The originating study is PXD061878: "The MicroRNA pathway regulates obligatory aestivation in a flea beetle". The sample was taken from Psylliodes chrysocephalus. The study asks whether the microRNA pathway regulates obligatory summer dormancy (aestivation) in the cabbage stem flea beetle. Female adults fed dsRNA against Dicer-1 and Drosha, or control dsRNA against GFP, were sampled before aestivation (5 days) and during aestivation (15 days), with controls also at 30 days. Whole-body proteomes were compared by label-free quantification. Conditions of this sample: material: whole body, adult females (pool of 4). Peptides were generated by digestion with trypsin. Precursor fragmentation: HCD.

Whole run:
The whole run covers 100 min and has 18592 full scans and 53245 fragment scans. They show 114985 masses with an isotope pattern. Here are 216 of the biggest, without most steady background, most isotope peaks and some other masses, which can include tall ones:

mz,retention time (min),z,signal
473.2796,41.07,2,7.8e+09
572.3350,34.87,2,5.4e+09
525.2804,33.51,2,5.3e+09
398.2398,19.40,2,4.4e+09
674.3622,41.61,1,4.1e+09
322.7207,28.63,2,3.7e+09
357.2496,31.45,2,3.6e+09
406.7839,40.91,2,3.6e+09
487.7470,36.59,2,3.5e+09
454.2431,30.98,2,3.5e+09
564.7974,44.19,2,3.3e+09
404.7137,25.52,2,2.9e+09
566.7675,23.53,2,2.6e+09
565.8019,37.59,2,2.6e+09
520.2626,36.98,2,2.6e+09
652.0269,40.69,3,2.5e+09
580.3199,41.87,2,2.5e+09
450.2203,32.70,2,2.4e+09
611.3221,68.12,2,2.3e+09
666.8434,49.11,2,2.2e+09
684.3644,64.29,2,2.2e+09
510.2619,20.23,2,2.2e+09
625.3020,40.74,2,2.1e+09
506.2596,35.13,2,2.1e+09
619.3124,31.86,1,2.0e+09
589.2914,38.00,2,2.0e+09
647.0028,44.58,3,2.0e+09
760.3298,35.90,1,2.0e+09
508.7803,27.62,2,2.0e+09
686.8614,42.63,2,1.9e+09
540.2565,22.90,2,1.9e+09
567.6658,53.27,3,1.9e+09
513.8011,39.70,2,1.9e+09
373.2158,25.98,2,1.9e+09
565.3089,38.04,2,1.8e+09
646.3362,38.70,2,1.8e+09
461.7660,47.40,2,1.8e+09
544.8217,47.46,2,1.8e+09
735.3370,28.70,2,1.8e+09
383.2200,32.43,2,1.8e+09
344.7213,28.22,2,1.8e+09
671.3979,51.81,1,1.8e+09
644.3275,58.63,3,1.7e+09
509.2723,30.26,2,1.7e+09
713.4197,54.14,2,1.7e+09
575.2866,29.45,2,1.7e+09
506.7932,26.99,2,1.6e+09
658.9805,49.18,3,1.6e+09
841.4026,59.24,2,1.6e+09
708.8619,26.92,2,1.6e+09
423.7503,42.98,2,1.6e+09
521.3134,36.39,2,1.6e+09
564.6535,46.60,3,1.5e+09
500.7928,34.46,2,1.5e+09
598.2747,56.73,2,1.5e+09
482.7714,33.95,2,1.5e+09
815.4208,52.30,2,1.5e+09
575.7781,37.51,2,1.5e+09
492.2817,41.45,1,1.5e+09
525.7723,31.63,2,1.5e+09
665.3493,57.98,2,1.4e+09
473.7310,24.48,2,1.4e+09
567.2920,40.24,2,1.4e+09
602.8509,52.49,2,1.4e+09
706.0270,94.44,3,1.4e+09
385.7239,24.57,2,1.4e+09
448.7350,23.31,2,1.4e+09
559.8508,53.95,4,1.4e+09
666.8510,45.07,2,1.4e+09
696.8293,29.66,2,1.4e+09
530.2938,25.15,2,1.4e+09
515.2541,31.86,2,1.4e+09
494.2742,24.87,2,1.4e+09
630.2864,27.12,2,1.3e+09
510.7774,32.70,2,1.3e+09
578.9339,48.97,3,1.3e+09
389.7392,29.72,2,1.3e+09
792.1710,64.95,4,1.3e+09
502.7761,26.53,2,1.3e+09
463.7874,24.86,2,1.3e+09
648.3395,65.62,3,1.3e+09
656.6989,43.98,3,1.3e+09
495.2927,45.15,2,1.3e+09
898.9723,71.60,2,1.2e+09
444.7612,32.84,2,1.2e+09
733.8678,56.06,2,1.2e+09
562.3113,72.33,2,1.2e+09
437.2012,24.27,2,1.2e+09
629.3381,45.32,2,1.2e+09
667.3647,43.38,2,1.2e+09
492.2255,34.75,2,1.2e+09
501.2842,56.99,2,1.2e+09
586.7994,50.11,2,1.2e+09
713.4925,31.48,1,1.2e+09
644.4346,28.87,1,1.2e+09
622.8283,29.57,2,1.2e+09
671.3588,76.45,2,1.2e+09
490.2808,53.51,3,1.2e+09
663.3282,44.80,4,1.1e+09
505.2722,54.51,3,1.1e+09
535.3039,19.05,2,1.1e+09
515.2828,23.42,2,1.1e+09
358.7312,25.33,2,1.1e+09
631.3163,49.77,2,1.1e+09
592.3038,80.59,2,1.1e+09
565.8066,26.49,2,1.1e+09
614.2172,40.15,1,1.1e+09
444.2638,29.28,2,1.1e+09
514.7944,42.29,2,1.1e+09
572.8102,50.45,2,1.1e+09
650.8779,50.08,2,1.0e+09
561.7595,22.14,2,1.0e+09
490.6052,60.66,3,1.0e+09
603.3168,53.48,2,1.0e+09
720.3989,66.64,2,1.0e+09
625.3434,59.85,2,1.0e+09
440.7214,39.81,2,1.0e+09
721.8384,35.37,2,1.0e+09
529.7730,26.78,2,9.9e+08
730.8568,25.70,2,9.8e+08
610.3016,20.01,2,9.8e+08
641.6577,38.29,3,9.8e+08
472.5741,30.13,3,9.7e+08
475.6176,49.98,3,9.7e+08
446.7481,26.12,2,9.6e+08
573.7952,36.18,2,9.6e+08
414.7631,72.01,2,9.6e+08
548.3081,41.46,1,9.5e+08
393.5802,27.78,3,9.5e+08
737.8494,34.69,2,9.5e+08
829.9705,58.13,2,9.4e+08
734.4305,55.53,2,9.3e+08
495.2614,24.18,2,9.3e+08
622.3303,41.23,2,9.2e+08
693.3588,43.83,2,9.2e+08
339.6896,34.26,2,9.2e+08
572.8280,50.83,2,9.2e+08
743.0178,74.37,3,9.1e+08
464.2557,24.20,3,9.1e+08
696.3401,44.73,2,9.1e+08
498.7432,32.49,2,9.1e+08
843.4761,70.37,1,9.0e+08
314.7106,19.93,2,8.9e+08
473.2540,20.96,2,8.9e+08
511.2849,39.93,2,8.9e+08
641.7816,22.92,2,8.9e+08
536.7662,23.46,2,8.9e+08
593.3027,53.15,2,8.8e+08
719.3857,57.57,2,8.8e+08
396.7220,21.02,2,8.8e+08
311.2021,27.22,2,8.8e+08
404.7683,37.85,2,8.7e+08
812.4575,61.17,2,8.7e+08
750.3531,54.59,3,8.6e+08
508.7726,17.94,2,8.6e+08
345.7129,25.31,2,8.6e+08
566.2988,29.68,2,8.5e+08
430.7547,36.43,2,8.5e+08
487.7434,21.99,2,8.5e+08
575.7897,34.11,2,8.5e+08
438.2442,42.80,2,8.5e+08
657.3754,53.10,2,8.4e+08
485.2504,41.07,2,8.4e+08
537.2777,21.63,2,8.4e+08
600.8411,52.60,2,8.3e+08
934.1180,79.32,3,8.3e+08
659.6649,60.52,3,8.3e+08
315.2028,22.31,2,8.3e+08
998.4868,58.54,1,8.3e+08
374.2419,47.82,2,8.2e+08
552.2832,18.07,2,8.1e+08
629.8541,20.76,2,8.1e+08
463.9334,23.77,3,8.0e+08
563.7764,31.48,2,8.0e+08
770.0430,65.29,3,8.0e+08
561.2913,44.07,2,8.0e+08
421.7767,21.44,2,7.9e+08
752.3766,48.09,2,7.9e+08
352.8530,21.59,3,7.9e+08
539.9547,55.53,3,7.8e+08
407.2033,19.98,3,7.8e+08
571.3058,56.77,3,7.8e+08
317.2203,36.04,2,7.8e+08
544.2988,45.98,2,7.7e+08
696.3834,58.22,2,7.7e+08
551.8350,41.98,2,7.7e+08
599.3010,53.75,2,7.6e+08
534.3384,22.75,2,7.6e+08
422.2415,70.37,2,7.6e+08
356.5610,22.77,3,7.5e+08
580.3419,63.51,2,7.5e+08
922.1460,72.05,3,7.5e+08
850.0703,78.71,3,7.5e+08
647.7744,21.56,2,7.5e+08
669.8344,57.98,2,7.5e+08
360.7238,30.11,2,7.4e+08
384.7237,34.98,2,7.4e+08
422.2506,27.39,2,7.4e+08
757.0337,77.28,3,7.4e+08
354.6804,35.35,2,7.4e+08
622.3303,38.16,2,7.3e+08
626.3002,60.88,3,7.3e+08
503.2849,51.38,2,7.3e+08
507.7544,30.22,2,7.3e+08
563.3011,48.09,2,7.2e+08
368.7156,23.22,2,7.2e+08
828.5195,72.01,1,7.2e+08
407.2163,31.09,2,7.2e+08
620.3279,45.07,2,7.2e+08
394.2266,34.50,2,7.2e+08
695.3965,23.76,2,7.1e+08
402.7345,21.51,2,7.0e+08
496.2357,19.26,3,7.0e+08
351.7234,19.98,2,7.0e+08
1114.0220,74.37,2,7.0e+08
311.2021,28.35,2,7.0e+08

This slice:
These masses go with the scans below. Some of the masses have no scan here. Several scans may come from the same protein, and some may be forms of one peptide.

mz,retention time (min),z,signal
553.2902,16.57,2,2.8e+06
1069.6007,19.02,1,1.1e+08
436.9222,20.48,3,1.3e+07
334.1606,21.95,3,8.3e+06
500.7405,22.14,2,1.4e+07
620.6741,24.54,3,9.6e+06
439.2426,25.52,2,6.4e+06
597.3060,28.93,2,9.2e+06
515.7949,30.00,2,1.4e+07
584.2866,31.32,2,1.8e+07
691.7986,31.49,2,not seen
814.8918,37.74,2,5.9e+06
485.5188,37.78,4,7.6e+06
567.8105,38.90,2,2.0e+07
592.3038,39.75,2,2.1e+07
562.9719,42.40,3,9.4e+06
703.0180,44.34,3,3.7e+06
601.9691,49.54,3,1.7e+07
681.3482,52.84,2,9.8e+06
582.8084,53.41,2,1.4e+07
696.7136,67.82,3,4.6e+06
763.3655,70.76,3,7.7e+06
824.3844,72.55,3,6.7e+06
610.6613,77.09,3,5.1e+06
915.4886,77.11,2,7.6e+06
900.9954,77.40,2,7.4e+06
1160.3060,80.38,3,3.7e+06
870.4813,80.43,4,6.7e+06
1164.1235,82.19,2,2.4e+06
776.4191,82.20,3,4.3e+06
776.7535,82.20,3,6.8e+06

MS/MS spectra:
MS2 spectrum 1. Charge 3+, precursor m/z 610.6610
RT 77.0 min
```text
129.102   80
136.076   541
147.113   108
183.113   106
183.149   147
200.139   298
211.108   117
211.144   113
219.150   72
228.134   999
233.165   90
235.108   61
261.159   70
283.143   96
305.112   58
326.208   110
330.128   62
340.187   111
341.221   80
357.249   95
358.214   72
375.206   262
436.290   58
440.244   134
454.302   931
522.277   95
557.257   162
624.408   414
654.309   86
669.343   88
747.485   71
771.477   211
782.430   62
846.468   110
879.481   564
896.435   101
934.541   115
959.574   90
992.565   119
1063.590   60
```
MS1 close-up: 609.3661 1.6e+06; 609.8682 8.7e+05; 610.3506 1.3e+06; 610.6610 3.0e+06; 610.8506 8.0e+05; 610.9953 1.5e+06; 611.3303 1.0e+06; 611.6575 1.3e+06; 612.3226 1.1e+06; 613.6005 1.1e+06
Annotated peaks: 147.113 is y1 | 357.249 is y3 | 454.302 is y4 | 624.408 is y6 | 771.477 is y7 | 934.541 is y8 | 1063.590 is y9 | 228.134 is b2 | 557.257 is b5 | 654.309 is b6 | 896.435 is b8 | 129.102 is y1-H2O | 436.290 is y4-H2O | 211.108 is b2-NH3 | 200.139 is a2 | 183.149 is PI-CO internal | 211.144 is PI internal | 330.128 is EEA internal | 340.187 is PIE internal | 136.076 is Imm-Y
Top candidate: NLEEAPIEYFGLPPLK
Confidence in the match: confident, 99%

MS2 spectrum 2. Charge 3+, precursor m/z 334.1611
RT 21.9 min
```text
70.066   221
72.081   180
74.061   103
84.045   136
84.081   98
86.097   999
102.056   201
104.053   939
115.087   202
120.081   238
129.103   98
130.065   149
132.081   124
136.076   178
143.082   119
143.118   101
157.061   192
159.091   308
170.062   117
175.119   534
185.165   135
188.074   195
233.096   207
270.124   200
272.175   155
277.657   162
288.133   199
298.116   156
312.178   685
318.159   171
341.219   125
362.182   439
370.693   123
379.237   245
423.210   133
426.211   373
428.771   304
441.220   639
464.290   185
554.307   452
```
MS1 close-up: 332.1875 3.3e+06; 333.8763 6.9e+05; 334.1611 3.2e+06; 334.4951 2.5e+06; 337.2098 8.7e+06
Annotated peaks: 175.119 is y1 | 312.178 is y2 | 441.220 is y3 | 554.307 is y4 | 277.657 is y4^2 | 370.693 is y5^2 | 423.210 is y3-H2O | 362.182 is y5-NH3^2 | 426.211 is y6-H2O^2 | 233.096 is a2 | 84.045 is Imm-E-H2O | 86.097 is Imm-L/I | 102.056 is Imm-E | 104.053 is Imm-M | 159.091 is Imm-W
Top candidate: MEWIEHR
Confidence in the match: confident, 99%

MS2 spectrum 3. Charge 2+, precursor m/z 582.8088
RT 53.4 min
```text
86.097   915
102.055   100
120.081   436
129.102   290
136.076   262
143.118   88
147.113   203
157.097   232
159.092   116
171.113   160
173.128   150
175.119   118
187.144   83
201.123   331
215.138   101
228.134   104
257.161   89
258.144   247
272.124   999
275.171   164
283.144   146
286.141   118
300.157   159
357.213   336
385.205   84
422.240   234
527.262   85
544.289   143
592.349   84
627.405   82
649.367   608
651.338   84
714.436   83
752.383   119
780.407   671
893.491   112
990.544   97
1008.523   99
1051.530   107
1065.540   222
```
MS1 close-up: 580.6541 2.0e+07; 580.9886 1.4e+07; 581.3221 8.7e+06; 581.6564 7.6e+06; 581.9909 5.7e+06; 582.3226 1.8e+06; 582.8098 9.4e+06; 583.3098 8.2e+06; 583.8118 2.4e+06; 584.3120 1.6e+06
Annotated peaks: 147.113 is y1 | 275.171 is y2 | 422.240 is y3 | 592.349 is y5 | 649.367 is y6 | 780.407 is y7 | 893.491 is y8 | 1008.523 is y9 | 1065.540 is y10 | 157.097 is b2 | 272.124 is b3 | 385.205 is b4 | 257.161 is y2-H2O | 258.144 is y2-NH3 | 129.102 is a2 | 357.213 is a4 | 143.118 is GL-CO internal | 171.113 is GL internal | 228.134 is GGL internal | 286.141 is GDI internal | 86.097 is Imm-L/I | 120.081 is Imm-F
Top candidate: VGDIMGGLFQK
Confidence in the match: confident, 99%

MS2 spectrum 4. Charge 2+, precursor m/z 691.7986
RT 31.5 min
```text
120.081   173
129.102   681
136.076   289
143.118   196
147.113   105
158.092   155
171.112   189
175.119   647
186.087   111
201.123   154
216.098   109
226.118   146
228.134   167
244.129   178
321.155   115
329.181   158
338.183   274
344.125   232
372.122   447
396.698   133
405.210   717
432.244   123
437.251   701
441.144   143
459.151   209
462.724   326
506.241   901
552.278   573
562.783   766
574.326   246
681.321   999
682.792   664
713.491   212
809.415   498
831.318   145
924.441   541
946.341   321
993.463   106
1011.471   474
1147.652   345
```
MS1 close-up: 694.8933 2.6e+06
Annotated peaks: 175.119 is y1 | 338.183 is y2 | 437.251 is y3 | 552.278 is y4 | 681.321 is y5 | 809.415 is y6 | 405.210 is y6^2 | 924.441 is y7 | 462.724 is y7^2 | 1011.471 is y8 | 506.241 is y8^2 | 562.783 is y9^2 | 372.122 is b3 | 459.151 is b4 | 831.318 is b7 | 946.341 is b8 | 158.092 is y1-NH3 | 321.155 is y2-NH3 | 396.698 is y6-NH3^2 | 993.463 is y8-H2O | 441.144 is b4-H2O | 344.125 is a3 | 682.792 is parent-H2O^2 | 201.123 is LS internal | 244.129 is DK internal | 136.076 is Imm-Y
Top candidate: C(pyrocam)DLSDKEDVYR
Confidence in the match: likely, 75%

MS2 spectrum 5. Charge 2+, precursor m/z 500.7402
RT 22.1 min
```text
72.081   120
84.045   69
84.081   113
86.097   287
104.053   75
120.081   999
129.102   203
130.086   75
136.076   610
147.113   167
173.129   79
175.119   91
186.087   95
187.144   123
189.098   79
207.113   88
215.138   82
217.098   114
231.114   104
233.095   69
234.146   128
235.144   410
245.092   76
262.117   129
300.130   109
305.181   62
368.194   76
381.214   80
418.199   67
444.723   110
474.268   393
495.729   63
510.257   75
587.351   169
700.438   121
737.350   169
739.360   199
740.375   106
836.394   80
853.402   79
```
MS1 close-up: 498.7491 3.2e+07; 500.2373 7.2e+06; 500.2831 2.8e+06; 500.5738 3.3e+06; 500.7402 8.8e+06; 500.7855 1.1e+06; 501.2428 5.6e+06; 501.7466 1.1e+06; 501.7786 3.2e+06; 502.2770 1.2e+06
Annotated peaks: 175.119 is y1 | 740.375 is y5 | 233.095 is a2 | 84.045 is Imm-E-H2O | 86.097 is Imm-L/I | 104.053 is Imm-M
Top candidate: MEWIEHR
Confidence in the match: possible, 45%
Probable co-eluting peptide: GGGQIIPTTR, charge 2, m/z 500.28; its peaks: 300.130 is b4 | 474.268 is y4 | 587.351 is y5 | 700.438 is y6

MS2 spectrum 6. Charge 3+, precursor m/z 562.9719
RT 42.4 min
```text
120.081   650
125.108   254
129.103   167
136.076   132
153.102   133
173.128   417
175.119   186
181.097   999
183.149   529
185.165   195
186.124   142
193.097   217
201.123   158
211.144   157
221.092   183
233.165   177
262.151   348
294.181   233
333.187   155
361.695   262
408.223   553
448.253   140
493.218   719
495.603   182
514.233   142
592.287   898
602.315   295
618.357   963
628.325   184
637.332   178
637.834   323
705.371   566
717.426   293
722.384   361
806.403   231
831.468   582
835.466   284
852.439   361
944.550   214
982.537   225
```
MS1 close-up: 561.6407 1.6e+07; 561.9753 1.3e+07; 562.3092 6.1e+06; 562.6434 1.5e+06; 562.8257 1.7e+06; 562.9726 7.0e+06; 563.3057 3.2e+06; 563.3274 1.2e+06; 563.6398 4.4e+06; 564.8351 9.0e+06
Annotated peaks: 175.119 is y1 | 262.151 is y2 | 333.187 is y3 | 493.218 is y4 | 592.287 is y5 | 705.371 is y6 | 852.439 is y7 | 722.384 is b7 | 361.695 is b7^2 | 835.466 is b8 | 982.537 is b9 | 153.102 is b2-H2O | 120.081 is Imm-F
Top candidate: LGKPNPDIFLVC(cam)ASR
Confidence in the match: confident, 99%

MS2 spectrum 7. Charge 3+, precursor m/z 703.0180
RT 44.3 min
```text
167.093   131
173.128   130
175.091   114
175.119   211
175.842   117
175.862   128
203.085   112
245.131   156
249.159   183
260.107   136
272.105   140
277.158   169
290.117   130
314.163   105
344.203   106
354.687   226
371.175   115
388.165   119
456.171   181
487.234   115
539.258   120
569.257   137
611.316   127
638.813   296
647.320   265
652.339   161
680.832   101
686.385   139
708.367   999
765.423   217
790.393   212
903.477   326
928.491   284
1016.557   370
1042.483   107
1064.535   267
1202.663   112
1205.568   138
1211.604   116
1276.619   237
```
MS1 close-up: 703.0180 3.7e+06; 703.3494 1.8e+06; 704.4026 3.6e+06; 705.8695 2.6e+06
Annotated peaks: 611.316 is y5 | 708.367 is y6 | 354.687 is y6^2 | 1064.535 is y9 | 1276.619 is y11 | 638.813 is y11^2 | 260.107 is b3 | 388.165 is b4 | 487.234 is b5 | 344.203 is VIM internal | 456.171 is PDEN internal | 569.257 is PDENI internal
Top candidate: AGMQVIMVPDENIPPEHTK isolated at M+1
Confidence in the match: probable, 90%

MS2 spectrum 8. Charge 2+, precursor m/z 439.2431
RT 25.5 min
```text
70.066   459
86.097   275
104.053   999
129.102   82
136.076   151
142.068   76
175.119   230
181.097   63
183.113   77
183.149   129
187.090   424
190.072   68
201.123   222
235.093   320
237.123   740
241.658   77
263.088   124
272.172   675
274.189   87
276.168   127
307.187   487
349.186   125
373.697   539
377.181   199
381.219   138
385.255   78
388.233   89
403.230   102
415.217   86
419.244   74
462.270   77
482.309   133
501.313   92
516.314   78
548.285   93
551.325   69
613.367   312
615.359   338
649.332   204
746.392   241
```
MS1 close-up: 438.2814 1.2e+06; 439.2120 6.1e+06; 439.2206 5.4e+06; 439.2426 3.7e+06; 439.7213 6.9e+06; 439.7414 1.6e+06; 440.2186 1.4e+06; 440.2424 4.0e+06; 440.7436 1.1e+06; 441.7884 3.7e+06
Annotated peaks: 175.119 is y1 | 274.189 is y2 | 403.230 is y3 | 516.314 is y4 | 613.367 is y5 | 307.187 is y5^2 | 237.123 is a2 | 70.066 is Imm-P | 86.097 is Imm-L/I | 136.076 is Imm-Y
Top candidate: TYPIEVR
Confidence in the match: confident, 99%

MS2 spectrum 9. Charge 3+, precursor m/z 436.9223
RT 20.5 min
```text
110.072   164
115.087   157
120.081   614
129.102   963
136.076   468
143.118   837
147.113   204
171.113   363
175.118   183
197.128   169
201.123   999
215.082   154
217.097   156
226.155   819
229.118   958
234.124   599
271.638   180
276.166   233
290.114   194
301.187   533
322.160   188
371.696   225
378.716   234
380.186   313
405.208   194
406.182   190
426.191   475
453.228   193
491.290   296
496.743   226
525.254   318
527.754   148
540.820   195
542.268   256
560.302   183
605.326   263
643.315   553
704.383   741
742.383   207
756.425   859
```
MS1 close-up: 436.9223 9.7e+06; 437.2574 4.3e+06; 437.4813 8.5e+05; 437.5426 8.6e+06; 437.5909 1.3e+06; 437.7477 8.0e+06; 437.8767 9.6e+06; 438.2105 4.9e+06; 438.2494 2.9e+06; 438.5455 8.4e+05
Annotated peaks: 147.113 is y1 | 301.187 is y3 | 560.302 is y6 | 756.425 is y8 | 378.716 is y8^2 | 491.290 is y10^2 | 540.820 is y11^2 | 229.118 is b2 | 129.102 is y1-H2O | 201.123 is a2
Top candidate: VEVPKPVASTPGK
Confidence in the match: confident, 99%

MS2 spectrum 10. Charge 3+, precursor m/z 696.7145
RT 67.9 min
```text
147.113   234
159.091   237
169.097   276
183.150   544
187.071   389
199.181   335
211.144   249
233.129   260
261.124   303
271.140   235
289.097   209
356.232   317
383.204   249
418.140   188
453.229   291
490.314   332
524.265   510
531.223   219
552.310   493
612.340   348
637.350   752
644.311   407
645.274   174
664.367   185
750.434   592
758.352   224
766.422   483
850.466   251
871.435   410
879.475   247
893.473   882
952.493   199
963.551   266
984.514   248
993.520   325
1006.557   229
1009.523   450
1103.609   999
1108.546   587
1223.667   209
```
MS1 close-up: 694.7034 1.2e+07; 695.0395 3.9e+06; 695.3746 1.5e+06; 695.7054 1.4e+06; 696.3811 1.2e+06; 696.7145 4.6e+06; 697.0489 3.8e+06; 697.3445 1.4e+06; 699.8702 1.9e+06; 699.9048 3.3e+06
Annotated peaks: 147.113 is y1 | 664.367 is y5 | 893.473 is y7 | 1006.557 is y8 | 1103.609 is y9 | 552.310 is y9^2 | 644.311 is b5 | 871.435 is b7 | 984.514 is b8 | 199.181 is a2 | 418.140 is C(cam)QE internal | 531.223 is IC(cam)QE internal
Top candidate: IIC(cam)QELNLPITQEQFIK isolated at M+1
Confidence in the match: probable, 90%

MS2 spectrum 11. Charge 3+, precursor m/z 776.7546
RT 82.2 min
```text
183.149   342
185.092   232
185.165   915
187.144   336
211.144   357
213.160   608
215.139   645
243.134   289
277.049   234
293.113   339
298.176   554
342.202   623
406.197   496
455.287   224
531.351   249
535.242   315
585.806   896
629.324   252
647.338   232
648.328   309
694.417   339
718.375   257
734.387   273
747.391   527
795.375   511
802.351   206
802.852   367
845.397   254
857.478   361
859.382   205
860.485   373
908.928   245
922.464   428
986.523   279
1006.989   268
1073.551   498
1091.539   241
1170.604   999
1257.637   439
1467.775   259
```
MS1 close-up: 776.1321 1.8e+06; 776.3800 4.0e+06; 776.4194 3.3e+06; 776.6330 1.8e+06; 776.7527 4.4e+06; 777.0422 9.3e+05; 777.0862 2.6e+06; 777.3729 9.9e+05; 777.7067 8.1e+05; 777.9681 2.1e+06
Annotated peaks: 531.351 is y5 | 694.417 is y6 | 857.478 is y7 | 986.523 is y8 | 1073.551 is y9 | 1170.604 is y10 | 585.806 is y10^2 | 1257.637 is y11 | 629.324 is y11^2 | 1467.775 is y13 | 734.387 is y13^2 | 213.160 is b2 | 342.202 is b3 | 455.287 is b4 | 747.391 is b6 | 860.485 is b7 | 185.165 is a2 | 183.149 is LP-CO internal | 185.092 is SP internal | 211.144 is LP internal | 215.139 is EI-CO internal | 243.134 is EI internal | 293.113 is YE internal | 298.176 is PLS internal | 406.197 is EIY internal | 535.242 is EIYE internal
Top candidate: LVEIYELPLSPSEYYSLALK isolated at M+1
Confidence in the match: confident, 99%

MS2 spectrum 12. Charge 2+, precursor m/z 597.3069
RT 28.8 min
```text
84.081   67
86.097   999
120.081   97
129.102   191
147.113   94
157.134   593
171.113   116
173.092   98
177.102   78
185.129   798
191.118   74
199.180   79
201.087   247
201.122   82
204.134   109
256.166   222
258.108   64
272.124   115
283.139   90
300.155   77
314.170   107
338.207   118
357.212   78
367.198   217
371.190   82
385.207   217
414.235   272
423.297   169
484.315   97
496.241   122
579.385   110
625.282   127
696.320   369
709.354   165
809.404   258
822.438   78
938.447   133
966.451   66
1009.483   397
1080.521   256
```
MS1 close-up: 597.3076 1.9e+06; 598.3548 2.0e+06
Annotated peaks: 147.113 is y1 | 204.134 is y2 | 367.198 is y3 | 496.241 is y4 | 625.282 is y5 | 696.320 is y6 | 809.404 is y7 | 938.447 is y8 | 1009.483 is y9 | 1080.521 is y10 | 185.129 is b2 | 256.166 is b3 | 385.207 is b4 | 129.102 is y1-H2O | 157.134 is a2 | 357.212 is a4 | 173.092 is AE-CO internal | 201.087 is AE internal | 272.124 is AAE internal | 314.170 is AEI internal | 84.081 is Imm-K-NH3 | 86.097 is Imm-L/I
Top candidate: IAAEIAEEYGK
Confidence in the match: confident, 99%
Probable co-eluting peptide: LGEAISTC(cam)TLK, charge 2, m/z 596.82; its peaks: 171.113 is b2 | 300.155 is b3 | 371.190 is b4 | 709.354 is y6 | 822.438 is y7

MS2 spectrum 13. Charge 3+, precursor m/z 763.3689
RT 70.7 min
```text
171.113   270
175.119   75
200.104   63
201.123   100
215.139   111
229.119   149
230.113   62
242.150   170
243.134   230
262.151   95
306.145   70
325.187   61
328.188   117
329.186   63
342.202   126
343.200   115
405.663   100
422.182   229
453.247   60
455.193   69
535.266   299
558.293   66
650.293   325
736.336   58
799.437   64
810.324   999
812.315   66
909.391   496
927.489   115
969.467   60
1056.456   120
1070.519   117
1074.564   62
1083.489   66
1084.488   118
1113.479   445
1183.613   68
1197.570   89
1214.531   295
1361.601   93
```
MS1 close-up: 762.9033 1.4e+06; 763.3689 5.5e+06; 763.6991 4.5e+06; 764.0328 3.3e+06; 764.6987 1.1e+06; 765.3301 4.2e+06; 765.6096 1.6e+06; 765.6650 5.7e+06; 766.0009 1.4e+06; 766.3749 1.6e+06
Annotated peaks: 175.119 is y1 | 262.151 is y2 | 422.182 is y3 | 535.266 is y4 | 650.293 is y5 | 810.324 is y6 | 405.663 is y6^2 | 909.391 is y7 | 1056.456 is y8 | 1113.479 is y9 | 1214.531 is y10 | 1361.601 is y11 | 171.113 is b2 | 242.150 is b3 | 343.200 is b4 | 558.293 is b6 | 799.437 is b8 | 927.489 is b9 | 1074.564 is b10 | 325.187 is b4-H2O | 453.247 is b5-H2O | 201.123 is SL internal | 229.119 is DI internal | 230.113 is TQ internal | 306.145 is FTG internal
Top candidate: AVATQSLQQFTGFVC(cam)DIC(cam)SR
Confidence in the match: confident, 99%

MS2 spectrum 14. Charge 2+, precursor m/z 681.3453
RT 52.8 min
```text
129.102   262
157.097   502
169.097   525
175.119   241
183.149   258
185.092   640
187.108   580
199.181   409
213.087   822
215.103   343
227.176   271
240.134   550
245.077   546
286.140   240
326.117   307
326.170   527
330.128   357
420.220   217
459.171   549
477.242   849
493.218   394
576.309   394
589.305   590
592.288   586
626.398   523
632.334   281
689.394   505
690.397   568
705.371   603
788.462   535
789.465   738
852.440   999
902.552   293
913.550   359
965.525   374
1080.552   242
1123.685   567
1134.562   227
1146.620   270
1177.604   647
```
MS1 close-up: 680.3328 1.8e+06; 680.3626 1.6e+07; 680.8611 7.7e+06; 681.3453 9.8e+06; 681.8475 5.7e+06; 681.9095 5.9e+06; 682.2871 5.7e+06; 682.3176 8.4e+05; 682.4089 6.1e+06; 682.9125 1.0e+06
Annotated peaks: 175.119 is y1 | 493.218 is y4 | 592.288 is y5 | 705.371 is y6 | 852.440 is y7 | 965.525 is y8 | 1080.552 is y9 | 1177.604 is y10 | 589.305 is y10^2 | 185.092 is b2 | 157.097 is a2 | 326.170 is PDI internal
Top candidate: PSPDIFLVC(cam)ASR
Confidence in the match: confident, 99%

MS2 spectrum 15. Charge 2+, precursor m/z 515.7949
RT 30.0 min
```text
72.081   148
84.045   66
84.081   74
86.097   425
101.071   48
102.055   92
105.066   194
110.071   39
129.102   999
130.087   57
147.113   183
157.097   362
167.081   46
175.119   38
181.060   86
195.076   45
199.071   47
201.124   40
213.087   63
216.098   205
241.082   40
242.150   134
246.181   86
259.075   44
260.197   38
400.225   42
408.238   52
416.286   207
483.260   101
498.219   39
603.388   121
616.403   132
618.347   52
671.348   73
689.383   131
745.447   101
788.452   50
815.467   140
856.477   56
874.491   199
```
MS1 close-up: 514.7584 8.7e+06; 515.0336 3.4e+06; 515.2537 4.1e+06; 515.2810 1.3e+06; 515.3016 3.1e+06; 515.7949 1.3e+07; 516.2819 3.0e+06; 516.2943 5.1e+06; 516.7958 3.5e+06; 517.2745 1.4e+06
Annotated peaks: 147.113 is y1 | 246.181 is y2 | 416.286 is y4 | 616.403 is y6 | 745.447 is y7 | 874.491 is y8 | 157.097 is b2 | 130.087 is y1-NH3 | 856.477 is y8-H2O | 498.219 is b5-H2O | 129.102 is a2 | 201.124 is TV internal | 72.081 is Imm-V | 84.045 is Imm-E-H2O | 84.081 is Imm-K-NH3 | 86.097 is Imm-L/I | 102.055 is Imm-E
Top candidate: GVEETVGLVK
Confidence in the match: probable, 95%
Probable co-eluting peptide: AGLVAGDSVIK, charge 2, m/z 515.30; its peaks: 242.150 is b3 | 260.197 is y2 | 618.347 is y6 | 689.383 is y7 | 788.452 is y8

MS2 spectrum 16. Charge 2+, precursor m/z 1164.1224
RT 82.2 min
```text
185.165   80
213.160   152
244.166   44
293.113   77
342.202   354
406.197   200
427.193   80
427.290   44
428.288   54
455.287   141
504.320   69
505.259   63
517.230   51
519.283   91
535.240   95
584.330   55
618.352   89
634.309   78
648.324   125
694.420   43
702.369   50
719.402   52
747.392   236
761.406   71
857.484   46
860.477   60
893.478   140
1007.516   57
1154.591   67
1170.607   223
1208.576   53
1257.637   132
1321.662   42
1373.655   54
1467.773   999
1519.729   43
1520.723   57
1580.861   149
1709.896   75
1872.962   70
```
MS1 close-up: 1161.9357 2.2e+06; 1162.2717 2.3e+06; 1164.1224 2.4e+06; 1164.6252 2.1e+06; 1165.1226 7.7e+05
Annotated peaks: 694.420 is y6 | 857.484 is y7 | 1170.607 is y10 | 1257.637 is y11 | 1467.773 is y13 | 1580.861 is y14 | 1709.896 is y15 | 1872.962 is y16 | 213.160 is b2 | 342.202 is b3 | 455.287 is b4 | 618.352 is b5 | 747.392 is b6 | 860.477 is b7 | 427.290 is y4-NH3 | 185.165 is a2 | 719.402 is a6 | 293.113 is YE internal | 406.197 is EIY internal | 519.283 is IYEL internal | 535.240 is EIYE internal
Top candidate: LVEIYELPLSPSEYYSLALK
Confidence in the match: confident, 99%

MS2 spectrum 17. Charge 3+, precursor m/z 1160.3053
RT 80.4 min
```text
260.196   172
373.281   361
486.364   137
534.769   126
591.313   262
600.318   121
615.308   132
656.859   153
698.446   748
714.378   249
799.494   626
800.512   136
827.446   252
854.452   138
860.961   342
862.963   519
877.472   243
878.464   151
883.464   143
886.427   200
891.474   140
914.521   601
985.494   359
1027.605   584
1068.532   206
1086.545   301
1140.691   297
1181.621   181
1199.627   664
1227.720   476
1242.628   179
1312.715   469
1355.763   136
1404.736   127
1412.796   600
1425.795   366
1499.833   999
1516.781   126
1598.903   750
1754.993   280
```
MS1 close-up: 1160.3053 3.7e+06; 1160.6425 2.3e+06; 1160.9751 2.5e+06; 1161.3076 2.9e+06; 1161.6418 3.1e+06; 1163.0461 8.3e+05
Annotated peaks: 260.196 is y2 | 373.281 is y3 | 486.364 is y4 | 698.446 is y6 | 799.494 is y7 | 914.521 is y8 | 1027.605 is y9 | 1140.691 is y10 | 1227.720 is y11 | 1412.796 is y13 | 1499.833 is y14 | 1598.903 is y15 | 1754.993 is y17 | 615.308 is b5 | 714.378 is b6 | 886.427 is b8 | 985.494 is b9 | 1086.545 is b10 | 1199.627 is b11 | 600.318 is b11^2 | 1312.715 is b12 | 656.859 is b12^2 | 1425.795 is b13 | 827.446 is b15^2 | 862.963 is b16^2 | 891.474 is b17^2 | 1068.532 is b10-H2O | 534.769 is b10-H2O^2 | 1181.621 is b11-H2O | 591.313 is b11-H2O^2 | 854.452 is b16-NH3^2
Top candidate: KTQQEVGDVTILLNNAGVVSGQSLLDTPDILIK
Confidence in the match: confident, 99%

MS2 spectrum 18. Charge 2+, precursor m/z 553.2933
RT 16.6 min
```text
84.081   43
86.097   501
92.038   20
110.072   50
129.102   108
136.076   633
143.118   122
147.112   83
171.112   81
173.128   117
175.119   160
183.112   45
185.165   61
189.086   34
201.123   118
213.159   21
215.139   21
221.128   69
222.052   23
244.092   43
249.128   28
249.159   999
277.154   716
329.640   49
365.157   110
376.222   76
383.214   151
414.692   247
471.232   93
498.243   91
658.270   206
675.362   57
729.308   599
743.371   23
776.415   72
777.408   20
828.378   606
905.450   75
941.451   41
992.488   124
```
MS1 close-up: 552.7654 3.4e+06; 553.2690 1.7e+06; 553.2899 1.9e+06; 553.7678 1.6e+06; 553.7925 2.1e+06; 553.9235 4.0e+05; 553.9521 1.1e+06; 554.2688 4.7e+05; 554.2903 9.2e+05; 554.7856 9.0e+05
Annotated peaks: 147.112 is y1 | 675.362 is y6 | 776.415 is y7 | 905.450 is y8 | 992.488 is y9 | 201.123 is b2 | 129.102 is y1-H2O | 183.112 is b2-H2O | 941.451 is b9-H2O | 173.128 is a2 | 84.081 is Imm-K-NH3 | 86.097 is Imm-L/I
Top candidate: ISETAQEISK
Confidence in the match: confident, 99%
Probable co-eluting peptide: YLVAC(cam)DAHR, charge 2, m/z 552.77; its peaks: 175.119 is y1 | 277.154 is b2 | 376.222 is b3 | 383.214 is y3 | 498.243 is y4 | 658.270 is y5 | 729.308 is y6 | 828.378 is y7

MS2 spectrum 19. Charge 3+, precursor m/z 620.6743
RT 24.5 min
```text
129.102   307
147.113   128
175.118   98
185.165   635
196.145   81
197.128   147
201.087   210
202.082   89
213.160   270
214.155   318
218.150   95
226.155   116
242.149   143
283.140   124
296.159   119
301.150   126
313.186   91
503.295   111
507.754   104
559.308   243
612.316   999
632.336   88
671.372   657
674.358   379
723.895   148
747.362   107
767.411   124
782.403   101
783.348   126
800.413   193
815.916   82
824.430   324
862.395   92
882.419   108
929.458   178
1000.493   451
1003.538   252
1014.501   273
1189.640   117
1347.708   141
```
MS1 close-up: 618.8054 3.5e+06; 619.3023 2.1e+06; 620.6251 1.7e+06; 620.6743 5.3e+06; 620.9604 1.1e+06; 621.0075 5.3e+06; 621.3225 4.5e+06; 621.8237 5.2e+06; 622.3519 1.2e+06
Annotated peaks: 147.113 is y1 | 559.308 is y5 | 1003.538 is y9 | 1189.640 is y11 | 1347.708 is y13 | 674.358 is y13^2 | 723.895 is y14^2 | 767.411 is y15^2 | 824.430 is y16^2 | 213.160 is b2 | 671.372 is b7 | 129.102 is y1-H2O | 815.916 is y16-NH3^2 | 185.165 is a2 | 202.082 is NS internal | 226.155 is KP internal | 283.140 is VNS-H2O internal | 301.150 is VNS internal
Top candidate: IVNSVSASVSQTKPSLDK
Confidence in the match: probable, 90%
Probable co-eluting peptide: QLAEEPDQLAK, charge 2, m/z 621.32; its peaks: 218.150 is y2 | 242.149 is b2 | 313.186 is b3 | 783.348 is b7 | 800.413 is y7 | 929.458 is y8 | 1000.493 is y9

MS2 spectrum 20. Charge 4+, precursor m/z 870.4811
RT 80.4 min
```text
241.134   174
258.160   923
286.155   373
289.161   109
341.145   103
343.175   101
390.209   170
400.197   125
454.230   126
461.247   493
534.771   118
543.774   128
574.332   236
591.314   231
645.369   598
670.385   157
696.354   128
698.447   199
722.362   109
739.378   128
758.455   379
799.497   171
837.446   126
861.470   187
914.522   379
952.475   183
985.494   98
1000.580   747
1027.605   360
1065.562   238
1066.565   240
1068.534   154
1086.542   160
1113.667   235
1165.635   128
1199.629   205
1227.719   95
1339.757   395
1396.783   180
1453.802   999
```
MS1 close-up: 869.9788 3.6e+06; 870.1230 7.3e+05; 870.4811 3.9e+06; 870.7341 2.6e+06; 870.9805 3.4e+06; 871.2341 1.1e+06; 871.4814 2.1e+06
The same neutral mass as scan 17, in a different charge state and at about the same time. Recurring here: scan 17's b9, b10, b11, y6, y7, y8, y9 and y11.
Annotated peaks: 698.447 is y6 | 799.497 is y7 | 914.522 is y8 | 1027.605 is y9 | 1227.719 is y11 | 985.494 is b9 | 1086.542 is b10 | 543.774 is b10^2 | 1199.629 is b11 | 1068.534 is b10-H2O | 534.771 is b10-H2O^2 | 591.314 is b11-H2O^2
Top candidate: KTQQEVGDVTILLNNAGVVSGQSLLDTPDILIK
Confidence in the match: probable, 90%
Probable co-eluting peptide: WVGGPEIELIAIATGGR, charge 2, m/z 869.98; its peaks: 286.155 is b2 | 289.161 is y3 | 343.175 is b3 | 390.209 is y4 | 400.197 is b4 | 461.247 is y5 | 574.332 is y6 | 645.369 is y7 | 739.378 is b7 | 758.455 is y8 | 1000.580 is y10 | 1113.667 is y11 | 1339.757 is y13 | 1396.783 is y14 | 1453.802 is y15

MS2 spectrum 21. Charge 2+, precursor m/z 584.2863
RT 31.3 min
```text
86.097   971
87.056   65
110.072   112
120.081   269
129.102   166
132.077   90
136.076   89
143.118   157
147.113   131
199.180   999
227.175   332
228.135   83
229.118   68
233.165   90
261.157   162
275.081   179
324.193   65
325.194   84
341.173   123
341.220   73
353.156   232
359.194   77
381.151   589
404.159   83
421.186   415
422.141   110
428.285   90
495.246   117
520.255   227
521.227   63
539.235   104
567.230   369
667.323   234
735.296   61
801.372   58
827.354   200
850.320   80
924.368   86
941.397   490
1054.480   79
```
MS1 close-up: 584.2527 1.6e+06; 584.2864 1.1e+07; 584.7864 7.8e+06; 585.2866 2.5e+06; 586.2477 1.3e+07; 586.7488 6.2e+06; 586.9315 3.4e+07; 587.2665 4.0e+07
Annotated peaks: 147.113 is y1 | 261.157 is y2 | 421.186 is y3 | 520.255 is y4 | 667.323 is y5 | 827.354 is y6 | 941.397 is y7 | 1054.480 is y8 | 227.175 is b2 | 341.220 is b3 | 129.102 is y1-H2O | 404.159 is y3-NH3 | 924.368 is y7-NH3 | 324.193 is b3-NH3 | 199.180 is a2 | 228.135 is LN internal | 275.081 is NC(cam) internal | 86.097 is Imm-L/I | 87.056 is Imm-N | 120.081 is Imm-F
Top candidate: LLNC(cam)FVC(cam)NK
Confidence in the match: confident, 99%

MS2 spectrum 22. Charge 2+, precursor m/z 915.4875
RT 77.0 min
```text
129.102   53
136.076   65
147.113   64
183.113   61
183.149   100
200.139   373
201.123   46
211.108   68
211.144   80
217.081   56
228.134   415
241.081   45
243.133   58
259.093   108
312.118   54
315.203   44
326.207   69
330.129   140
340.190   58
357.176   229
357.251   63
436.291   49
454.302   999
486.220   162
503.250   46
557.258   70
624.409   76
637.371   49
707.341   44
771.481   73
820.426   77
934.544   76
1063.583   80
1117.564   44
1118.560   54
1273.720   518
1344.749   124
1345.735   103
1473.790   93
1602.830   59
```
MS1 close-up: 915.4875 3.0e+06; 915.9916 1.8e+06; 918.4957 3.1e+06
Same neutral mass as scan 1, at another charge and at about the same time. Shared peaks include that scan's b5, y1, y3, y4, y6, y7, y8 and y9.
Annotated peaks: 147.113 is y1 | 357.251 is y3 | 454.302 is y4 | 624.409 is y6 | 771.481 is y7 | 934.544 is y8 | 1063.583 is y9 | 1273.720 is y11 | 637.371 is y11^2 | 1344.749 is y12 | 1473.790 is y13 | 1602.830 is y14 | 228.134 is b2 | 357.176 is b3 | 486.220 is b4 | 557.258 is b5 | 129.102 is y1-H2O | 436.291 is y4-H2O | 211.108 is b2-NH3 | 200.139 is a2 | 183.149 is PI-CO internal | 211.144 is PI internal | 241.081 is EE-H2O internal | 243.133 is LE internal | 259.093 is EE internal | 312.118 is EEA-H2O internal | 330.129 is EEA internal | 503.250 is PIEY internal | 707.341 is PIEYFG internal | 136.076 is Imm-Y
Top candidate: NLEEAPIEYFGLPPLK
Confidence in the match: confident, 99%

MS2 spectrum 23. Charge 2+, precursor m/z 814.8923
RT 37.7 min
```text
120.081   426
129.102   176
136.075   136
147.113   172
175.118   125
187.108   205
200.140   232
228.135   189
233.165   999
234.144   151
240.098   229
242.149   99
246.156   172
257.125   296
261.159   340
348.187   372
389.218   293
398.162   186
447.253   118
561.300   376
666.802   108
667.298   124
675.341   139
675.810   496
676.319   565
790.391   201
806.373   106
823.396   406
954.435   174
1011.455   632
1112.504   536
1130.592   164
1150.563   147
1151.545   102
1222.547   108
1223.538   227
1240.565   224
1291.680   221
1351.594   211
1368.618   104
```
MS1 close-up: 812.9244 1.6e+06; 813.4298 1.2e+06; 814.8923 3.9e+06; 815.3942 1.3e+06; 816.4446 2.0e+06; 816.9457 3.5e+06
Annotated peaks: 147.113 is y1 | 234.144 is y2 | 348.187 is y3 | 447.253 is y4 | 561.300 is y5 | 676.319 is y6 | 823.396 is y7 | 954.435 is y8 | 1011.455 is y9 | 1112.504 is y10 | 1240.565 is y11 | 1368.618 is y12 | 261.159 is b2 | 389.218 is b3 | 675.341 is b6 | 806.373 is b7 | 129.102 is y1-H2O | 1222.547 is y11-H2O | 1223.538 is y11-NH3 | 1351.594 is y12-NH3 | 675.810 is y12-H2O^2 | 233.165 is a2 | 242.149 is IQ internal | 257.125 is QQ internal | 120.081 is Imm-F
Top candidate: FIQQTGMFDNVNSK
Confidence in the match: confident, 99%

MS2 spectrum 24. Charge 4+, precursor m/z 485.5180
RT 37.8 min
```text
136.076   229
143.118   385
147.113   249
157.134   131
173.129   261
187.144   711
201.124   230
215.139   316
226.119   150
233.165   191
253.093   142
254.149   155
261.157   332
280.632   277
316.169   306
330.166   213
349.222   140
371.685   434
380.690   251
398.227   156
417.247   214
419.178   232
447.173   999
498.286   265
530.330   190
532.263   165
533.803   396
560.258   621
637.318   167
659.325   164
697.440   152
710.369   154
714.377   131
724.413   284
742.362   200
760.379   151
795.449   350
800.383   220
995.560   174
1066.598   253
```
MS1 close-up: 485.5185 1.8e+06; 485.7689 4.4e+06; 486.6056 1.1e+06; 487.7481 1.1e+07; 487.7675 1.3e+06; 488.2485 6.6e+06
Annotated peaks: 147.113 is y1 | 261.157 is y2 | 417.247 is y4 | 530.330 is y5 | 724.413 is y7 | 795.449 is y8 | 398.227 is y8^2 | 995.560 is y10 | 498.286 is y10^2 | 1066.598 is y11 | 533.803 is y11^2 | 253.093 is b2 | 447.173 is b4 | 560.258 is b5 | 280.632 is b5^2 | 659.325 is b6 | 330.166 is b6^2 | 760.379 is b7 | 380.690 is b7^2 | 742.362 is b7-H2O | 371.685 is b7-H2O^2 | 419.178 is a4 | 532.263 is a5 | 173.129 is VT-CO internal | 187.144 is TI-CO internal | 201.124 is VT internal | 215.139 is TI internal
Top candidate: DHGHIVTIASLAGHLGVNK
Confidence in the match: confident, 99%

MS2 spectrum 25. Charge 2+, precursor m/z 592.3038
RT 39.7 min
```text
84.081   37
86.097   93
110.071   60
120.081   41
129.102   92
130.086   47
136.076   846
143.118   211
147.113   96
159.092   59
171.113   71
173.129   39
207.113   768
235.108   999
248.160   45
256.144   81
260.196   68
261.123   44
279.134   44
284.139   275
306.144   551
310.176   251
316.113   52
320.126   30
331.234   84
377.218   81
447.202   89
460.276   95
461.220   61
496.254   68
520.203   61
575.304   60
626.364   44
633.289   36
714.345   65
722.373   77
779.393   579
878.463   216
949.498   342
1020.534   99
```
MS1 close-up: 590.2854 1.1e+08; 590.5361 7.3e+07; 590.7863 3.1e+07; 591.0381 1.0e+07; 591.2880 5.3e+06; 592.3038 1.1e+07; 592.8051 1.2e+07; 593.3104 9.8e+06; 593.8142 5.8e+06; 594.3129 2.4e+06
Annotated peaks: 147.113 is y1 | 260.196 is y2 | 331.234 is y3 | 460.276 is y4 | 575.304 is y5 | 722.373 is y6 | 779.393 is y7 | 878.463 is y8 | 949.498 is y9 | 1020.534 is y10 | 235.108 is b2 | 306.144 is b3 | 129.102 is y1-H2O | 130.086 is y1-NH3 | 207.113 is a2 | 143.118 is AV-CO internal | 171.113 is AV internal | 316.113 is DEA internal | 320.126 is GFD internal | 84.081 is Imm-K-NH3 | 86.097 is Imm-L/I | 120.081 is Imm-F | 136.076 is Imm-Y
Top candidate: YAAVGFDEALK
Confidence in the match: confident, 99%

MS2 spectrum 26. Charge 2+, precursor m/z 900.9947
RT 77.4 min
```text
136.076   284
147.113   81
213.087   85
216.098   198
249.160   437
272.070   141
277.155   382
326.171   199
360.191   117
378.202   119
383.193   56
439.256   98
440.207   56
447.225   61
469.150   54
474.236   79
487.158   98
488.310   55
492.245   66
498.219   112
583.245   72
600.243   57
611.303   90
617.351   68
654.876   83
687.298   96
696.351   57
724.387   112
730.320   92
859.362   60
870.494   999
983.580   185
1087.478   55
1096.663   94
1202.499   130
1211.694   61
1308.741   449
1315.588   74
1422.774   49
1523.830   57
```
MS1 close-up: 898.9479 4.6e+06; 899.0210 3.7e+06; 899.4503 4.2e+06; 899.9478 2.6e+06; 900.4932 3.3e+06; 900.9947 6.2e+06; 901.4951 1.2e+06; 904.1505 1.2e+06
Annotated peaks: 147.113 is y1 | 488.310 is y4 | 617.351 is y5 | 870.494 is y8 | 983.580 is y9 | 1096.663 is y10 | 1211.694 is y11 | 1308.741 is y12 | 654.876 is y12^2 | 1422.774 is y13 | 1523.830 is y14 | 277.155 is b2 | 378.202 is b3 | 492.245 is b4 | 360.191 is b3-H2O | 474.236 is b4-H2O | 687.298 is b6-NH3 | 249.160 is a2 | 213.087 is PD internal | 216.098 is TN internal | 326.171 is PDL internal | 383.193 is PGVE internal | 439.256 is PDLL internal | 498.219 is PGVED internal | 611.303 is PGVEDL internal | 136.076 is Imm-Y
Top candidate: YLTNPDLLPGVEDLIK isolated at M+1
Confidence in the match: confident, 99%

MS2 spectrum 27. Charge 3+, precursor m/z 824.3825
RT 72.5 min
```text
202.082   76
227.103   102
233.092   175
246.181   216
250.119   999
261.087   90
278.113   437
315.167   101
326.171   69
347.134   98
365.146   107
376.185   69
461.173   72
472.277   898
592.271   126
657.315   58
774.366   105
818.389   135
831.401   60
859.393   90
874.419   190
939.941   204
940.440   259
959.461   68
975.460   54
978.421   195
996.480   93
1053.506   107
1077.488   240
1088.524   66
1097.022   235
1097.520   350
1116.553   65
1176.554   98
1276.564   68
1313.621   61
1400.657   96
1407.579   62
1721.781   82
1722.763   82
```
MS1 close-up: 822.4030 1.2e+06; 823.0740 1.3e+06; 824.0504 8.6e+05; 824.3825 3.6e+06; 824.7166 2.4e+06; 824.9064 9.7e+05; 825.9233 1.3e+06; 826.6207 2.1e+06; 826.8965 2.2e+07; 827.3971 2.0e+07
Annotated peaks: 246.181 is y2 | 472.277 is y4 | 818.389 is y8 | 978.421 is y9 | 1077.488 is y10 | 1176.554 is y11 | 1313.621 is y12 | 657.315 is y12^2 | 1400.657 is y13 | 774.366 is y14^2 | 874.419 is y16^2 | 939.941 is y17^2 | 996.480 is y18^2 | 1053.506 is y19^2 | 1097.022 is y20^2 | 278.113 is b2 | 365.146 is b3 | 592.271 is b5 | 261.087 is b2-NH3 | 347.134 is b3-H2O | 461.173 is b4-H2O | 250.119 is a2 | 202.082 is SN internal | 227.103 is PE internal | 315.167 is SNL internal | 326.171 is PEV internal | 940.440 is y17^2 iso1 | 1097.520 is y20^2 iso1
Top candidate: NYSNLMSLFSHVVC(cam)GSSDPEVK isolated at M+1
Confidence in the match: confident, 99%

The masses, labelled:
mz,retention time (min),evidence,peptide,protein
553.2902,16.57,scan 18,ISETAQEISK,Mitochondrial import inner membrane translocase subunit TIM44 (A0A9P0CDF3)
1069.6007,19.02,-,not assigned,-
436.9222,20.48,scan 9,VEVPKPVASTPGK,C2H2-type domain-containing protein (A0A9P0CY45)
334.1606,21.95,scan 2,MEWIEHR,C2H2-type domain-containing protein (A0A9P0CY45)
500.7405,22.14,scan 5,MEWIEHR (only a guess),"C2H2-type domain-containing protein (A0A9P0CY45), if the peptide is right"
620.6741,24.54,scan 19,IVNSVSASVSQTKPSLDK,Uncharacterized protein (A0A9P0GLI4)
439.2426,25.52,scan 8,TYPIEVR,pseudouridine 5'-phosphatase (A0A9P0D4I1)
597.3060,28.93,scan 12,IAAEIAEEYGK,pseudouridine 5'-phosphatase (A0A9P0D4I1)
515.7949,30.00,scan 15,GVEETVGLVK,Uncharacterized protein (A0A9P0GLI4)
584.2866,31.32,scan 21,LLNC(cam)FVC(cam)NK,C2H2-type domain-containing protein (A0A9P0CY45)
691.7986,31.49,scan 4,C(pyrocam)DLSDKEDVYR (uncertain),"Uncharacterized protein (A0A9P0GLI4), if the peptide is right"
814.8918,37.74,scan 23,FIQQTGMFDNVNSK,Uncharacterized protein (A0A9P0GLI4)
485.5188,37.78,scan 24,DHGHIVTIASLAGHLGVNK,Uncharacterized protein (A0A9P0GLI4)
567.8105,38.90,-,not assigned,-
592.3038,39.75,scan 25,YAAVGFDEALK,Uncharacterized protein (A0A9P0GLI4)
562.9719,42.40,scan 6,LGKPNPDIFLVC(cam)ASR,pseudouridine 5'-phosphatase (A0A9P0D4I1)
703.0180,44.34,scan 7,AGMQVIMVPDENIPPEHTK isolated at M+1,pseudouridine 5'-phosphatase (A0A9P0G553)
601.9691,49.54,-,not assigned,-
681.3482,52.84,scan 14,PSPDIFLVC(cam)ASR,pseudouridine 5'-phosphatase (A0A9P0G553)
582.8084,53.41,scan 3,VGDIMGGLFQK,Mitochondrial import inner membrane translocase subunit TIM44 (A0A9P0CDF3)
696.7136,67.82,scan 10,IIC(cam)QELNLPITQEQFIK isolated at M+1,pseudouridine 5'-phosphatase (A0A9P0D4I1)
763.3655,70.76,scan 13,AVATQSLQQFTGFVC(cam)DIC(cam)SR,C2H2-type domain-containing protein (A0A9P0CY45)
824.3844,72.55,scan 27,NYSNLMSLFSHVVC(cam)GSSDPEVK isolated at M+1,pseudouridine 5'-phosphatase (A0A9P0D4I1)
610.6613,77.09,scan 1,NLEEAPIEYFGLPPLK,pseudouridine 5'-phosphatase (A0A9P0G553)
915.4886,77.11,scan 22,NLEEAPIEYFGLPPLK,pseudouridine 5'-phosphatase (A0A9P0G553)
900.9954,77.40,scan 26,YLTNPDLLPGVEDLIK isolated at M+1,pseudouridine 5'-phosphatase (A0A9P0D4I1)
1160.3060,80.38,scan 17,KTQQEVGDVTILLNNAGVVSGQSLLDTPDILIK,Uncharacterized protein (A0A9P0GLI4)
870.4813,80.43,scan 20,KTQQEVGDVTILLNNAGVVSGQSLLDTPDILIK,Uncharacterized protein (A0A9P0GLI4)
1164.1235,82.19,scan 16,LVEIYELPLSPSEYYSLALK,pseudouridine 5'-phosphatase (A0A9P0G553)
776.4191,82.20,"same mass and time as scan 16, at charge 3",LVEIYELPLSPSEYYSLALK,pseudouridine 5'-phosphatase (A0A9P0G553)
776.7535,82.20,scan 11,LVEIYELPLSPSEYYSLALK isolated at M+1,pseudouridine 5'-phosphatase (A0A9P0G553)

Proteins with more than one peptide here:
- Scans 1, 7, 11, 14, 16 and 22: 4 peptides of pseudouridine 5'-phosphatase (PSYICH_LOCUS3958, A0A9P0G553). These scans cover residues 64-83, 154-165, 191-209 and 217-232 of its 234 residues.
- Scans 2, 9, 13 and 21: 4 peptides of C2H2-type domain-containing protein (PSYICH_LOCUS9423, A0A9P0CY45). These scans cover residues 189-197, 308-314, 389-408 and 528-540 of its 595 residues. Scan 5 may belong here too.
- Scans 3 and 18: 2 peptides of Mitochondrial import inner membrane translocase subunit TIM44 (PSYICH_LOCUS384, A0A9P0CDF3). These scans cover residues 129-138 and 246-256 of its 415 residues.
- Scans 6, 8, 10, 12, 26 and 27: 6 peptides of pseudouridine 5'-phosphatase (PSYICH_LOCUS12930, A0A9P0D4I1). These scans cover residues 34-51, 65-81, 90-105 and 131-167 of its 236 residues.
- Scans 15, 17, 19, 20, 23, 24 and 25: 6 peptides of Uncharacterized protein (PSYICH_LOCUS14317, A0A9P0GLI4). These scans cover residues 87-96, 121-153, 178-196, 205-215, 235-248 and 328-345 of its 350 residues. Scan 4 may belong here too.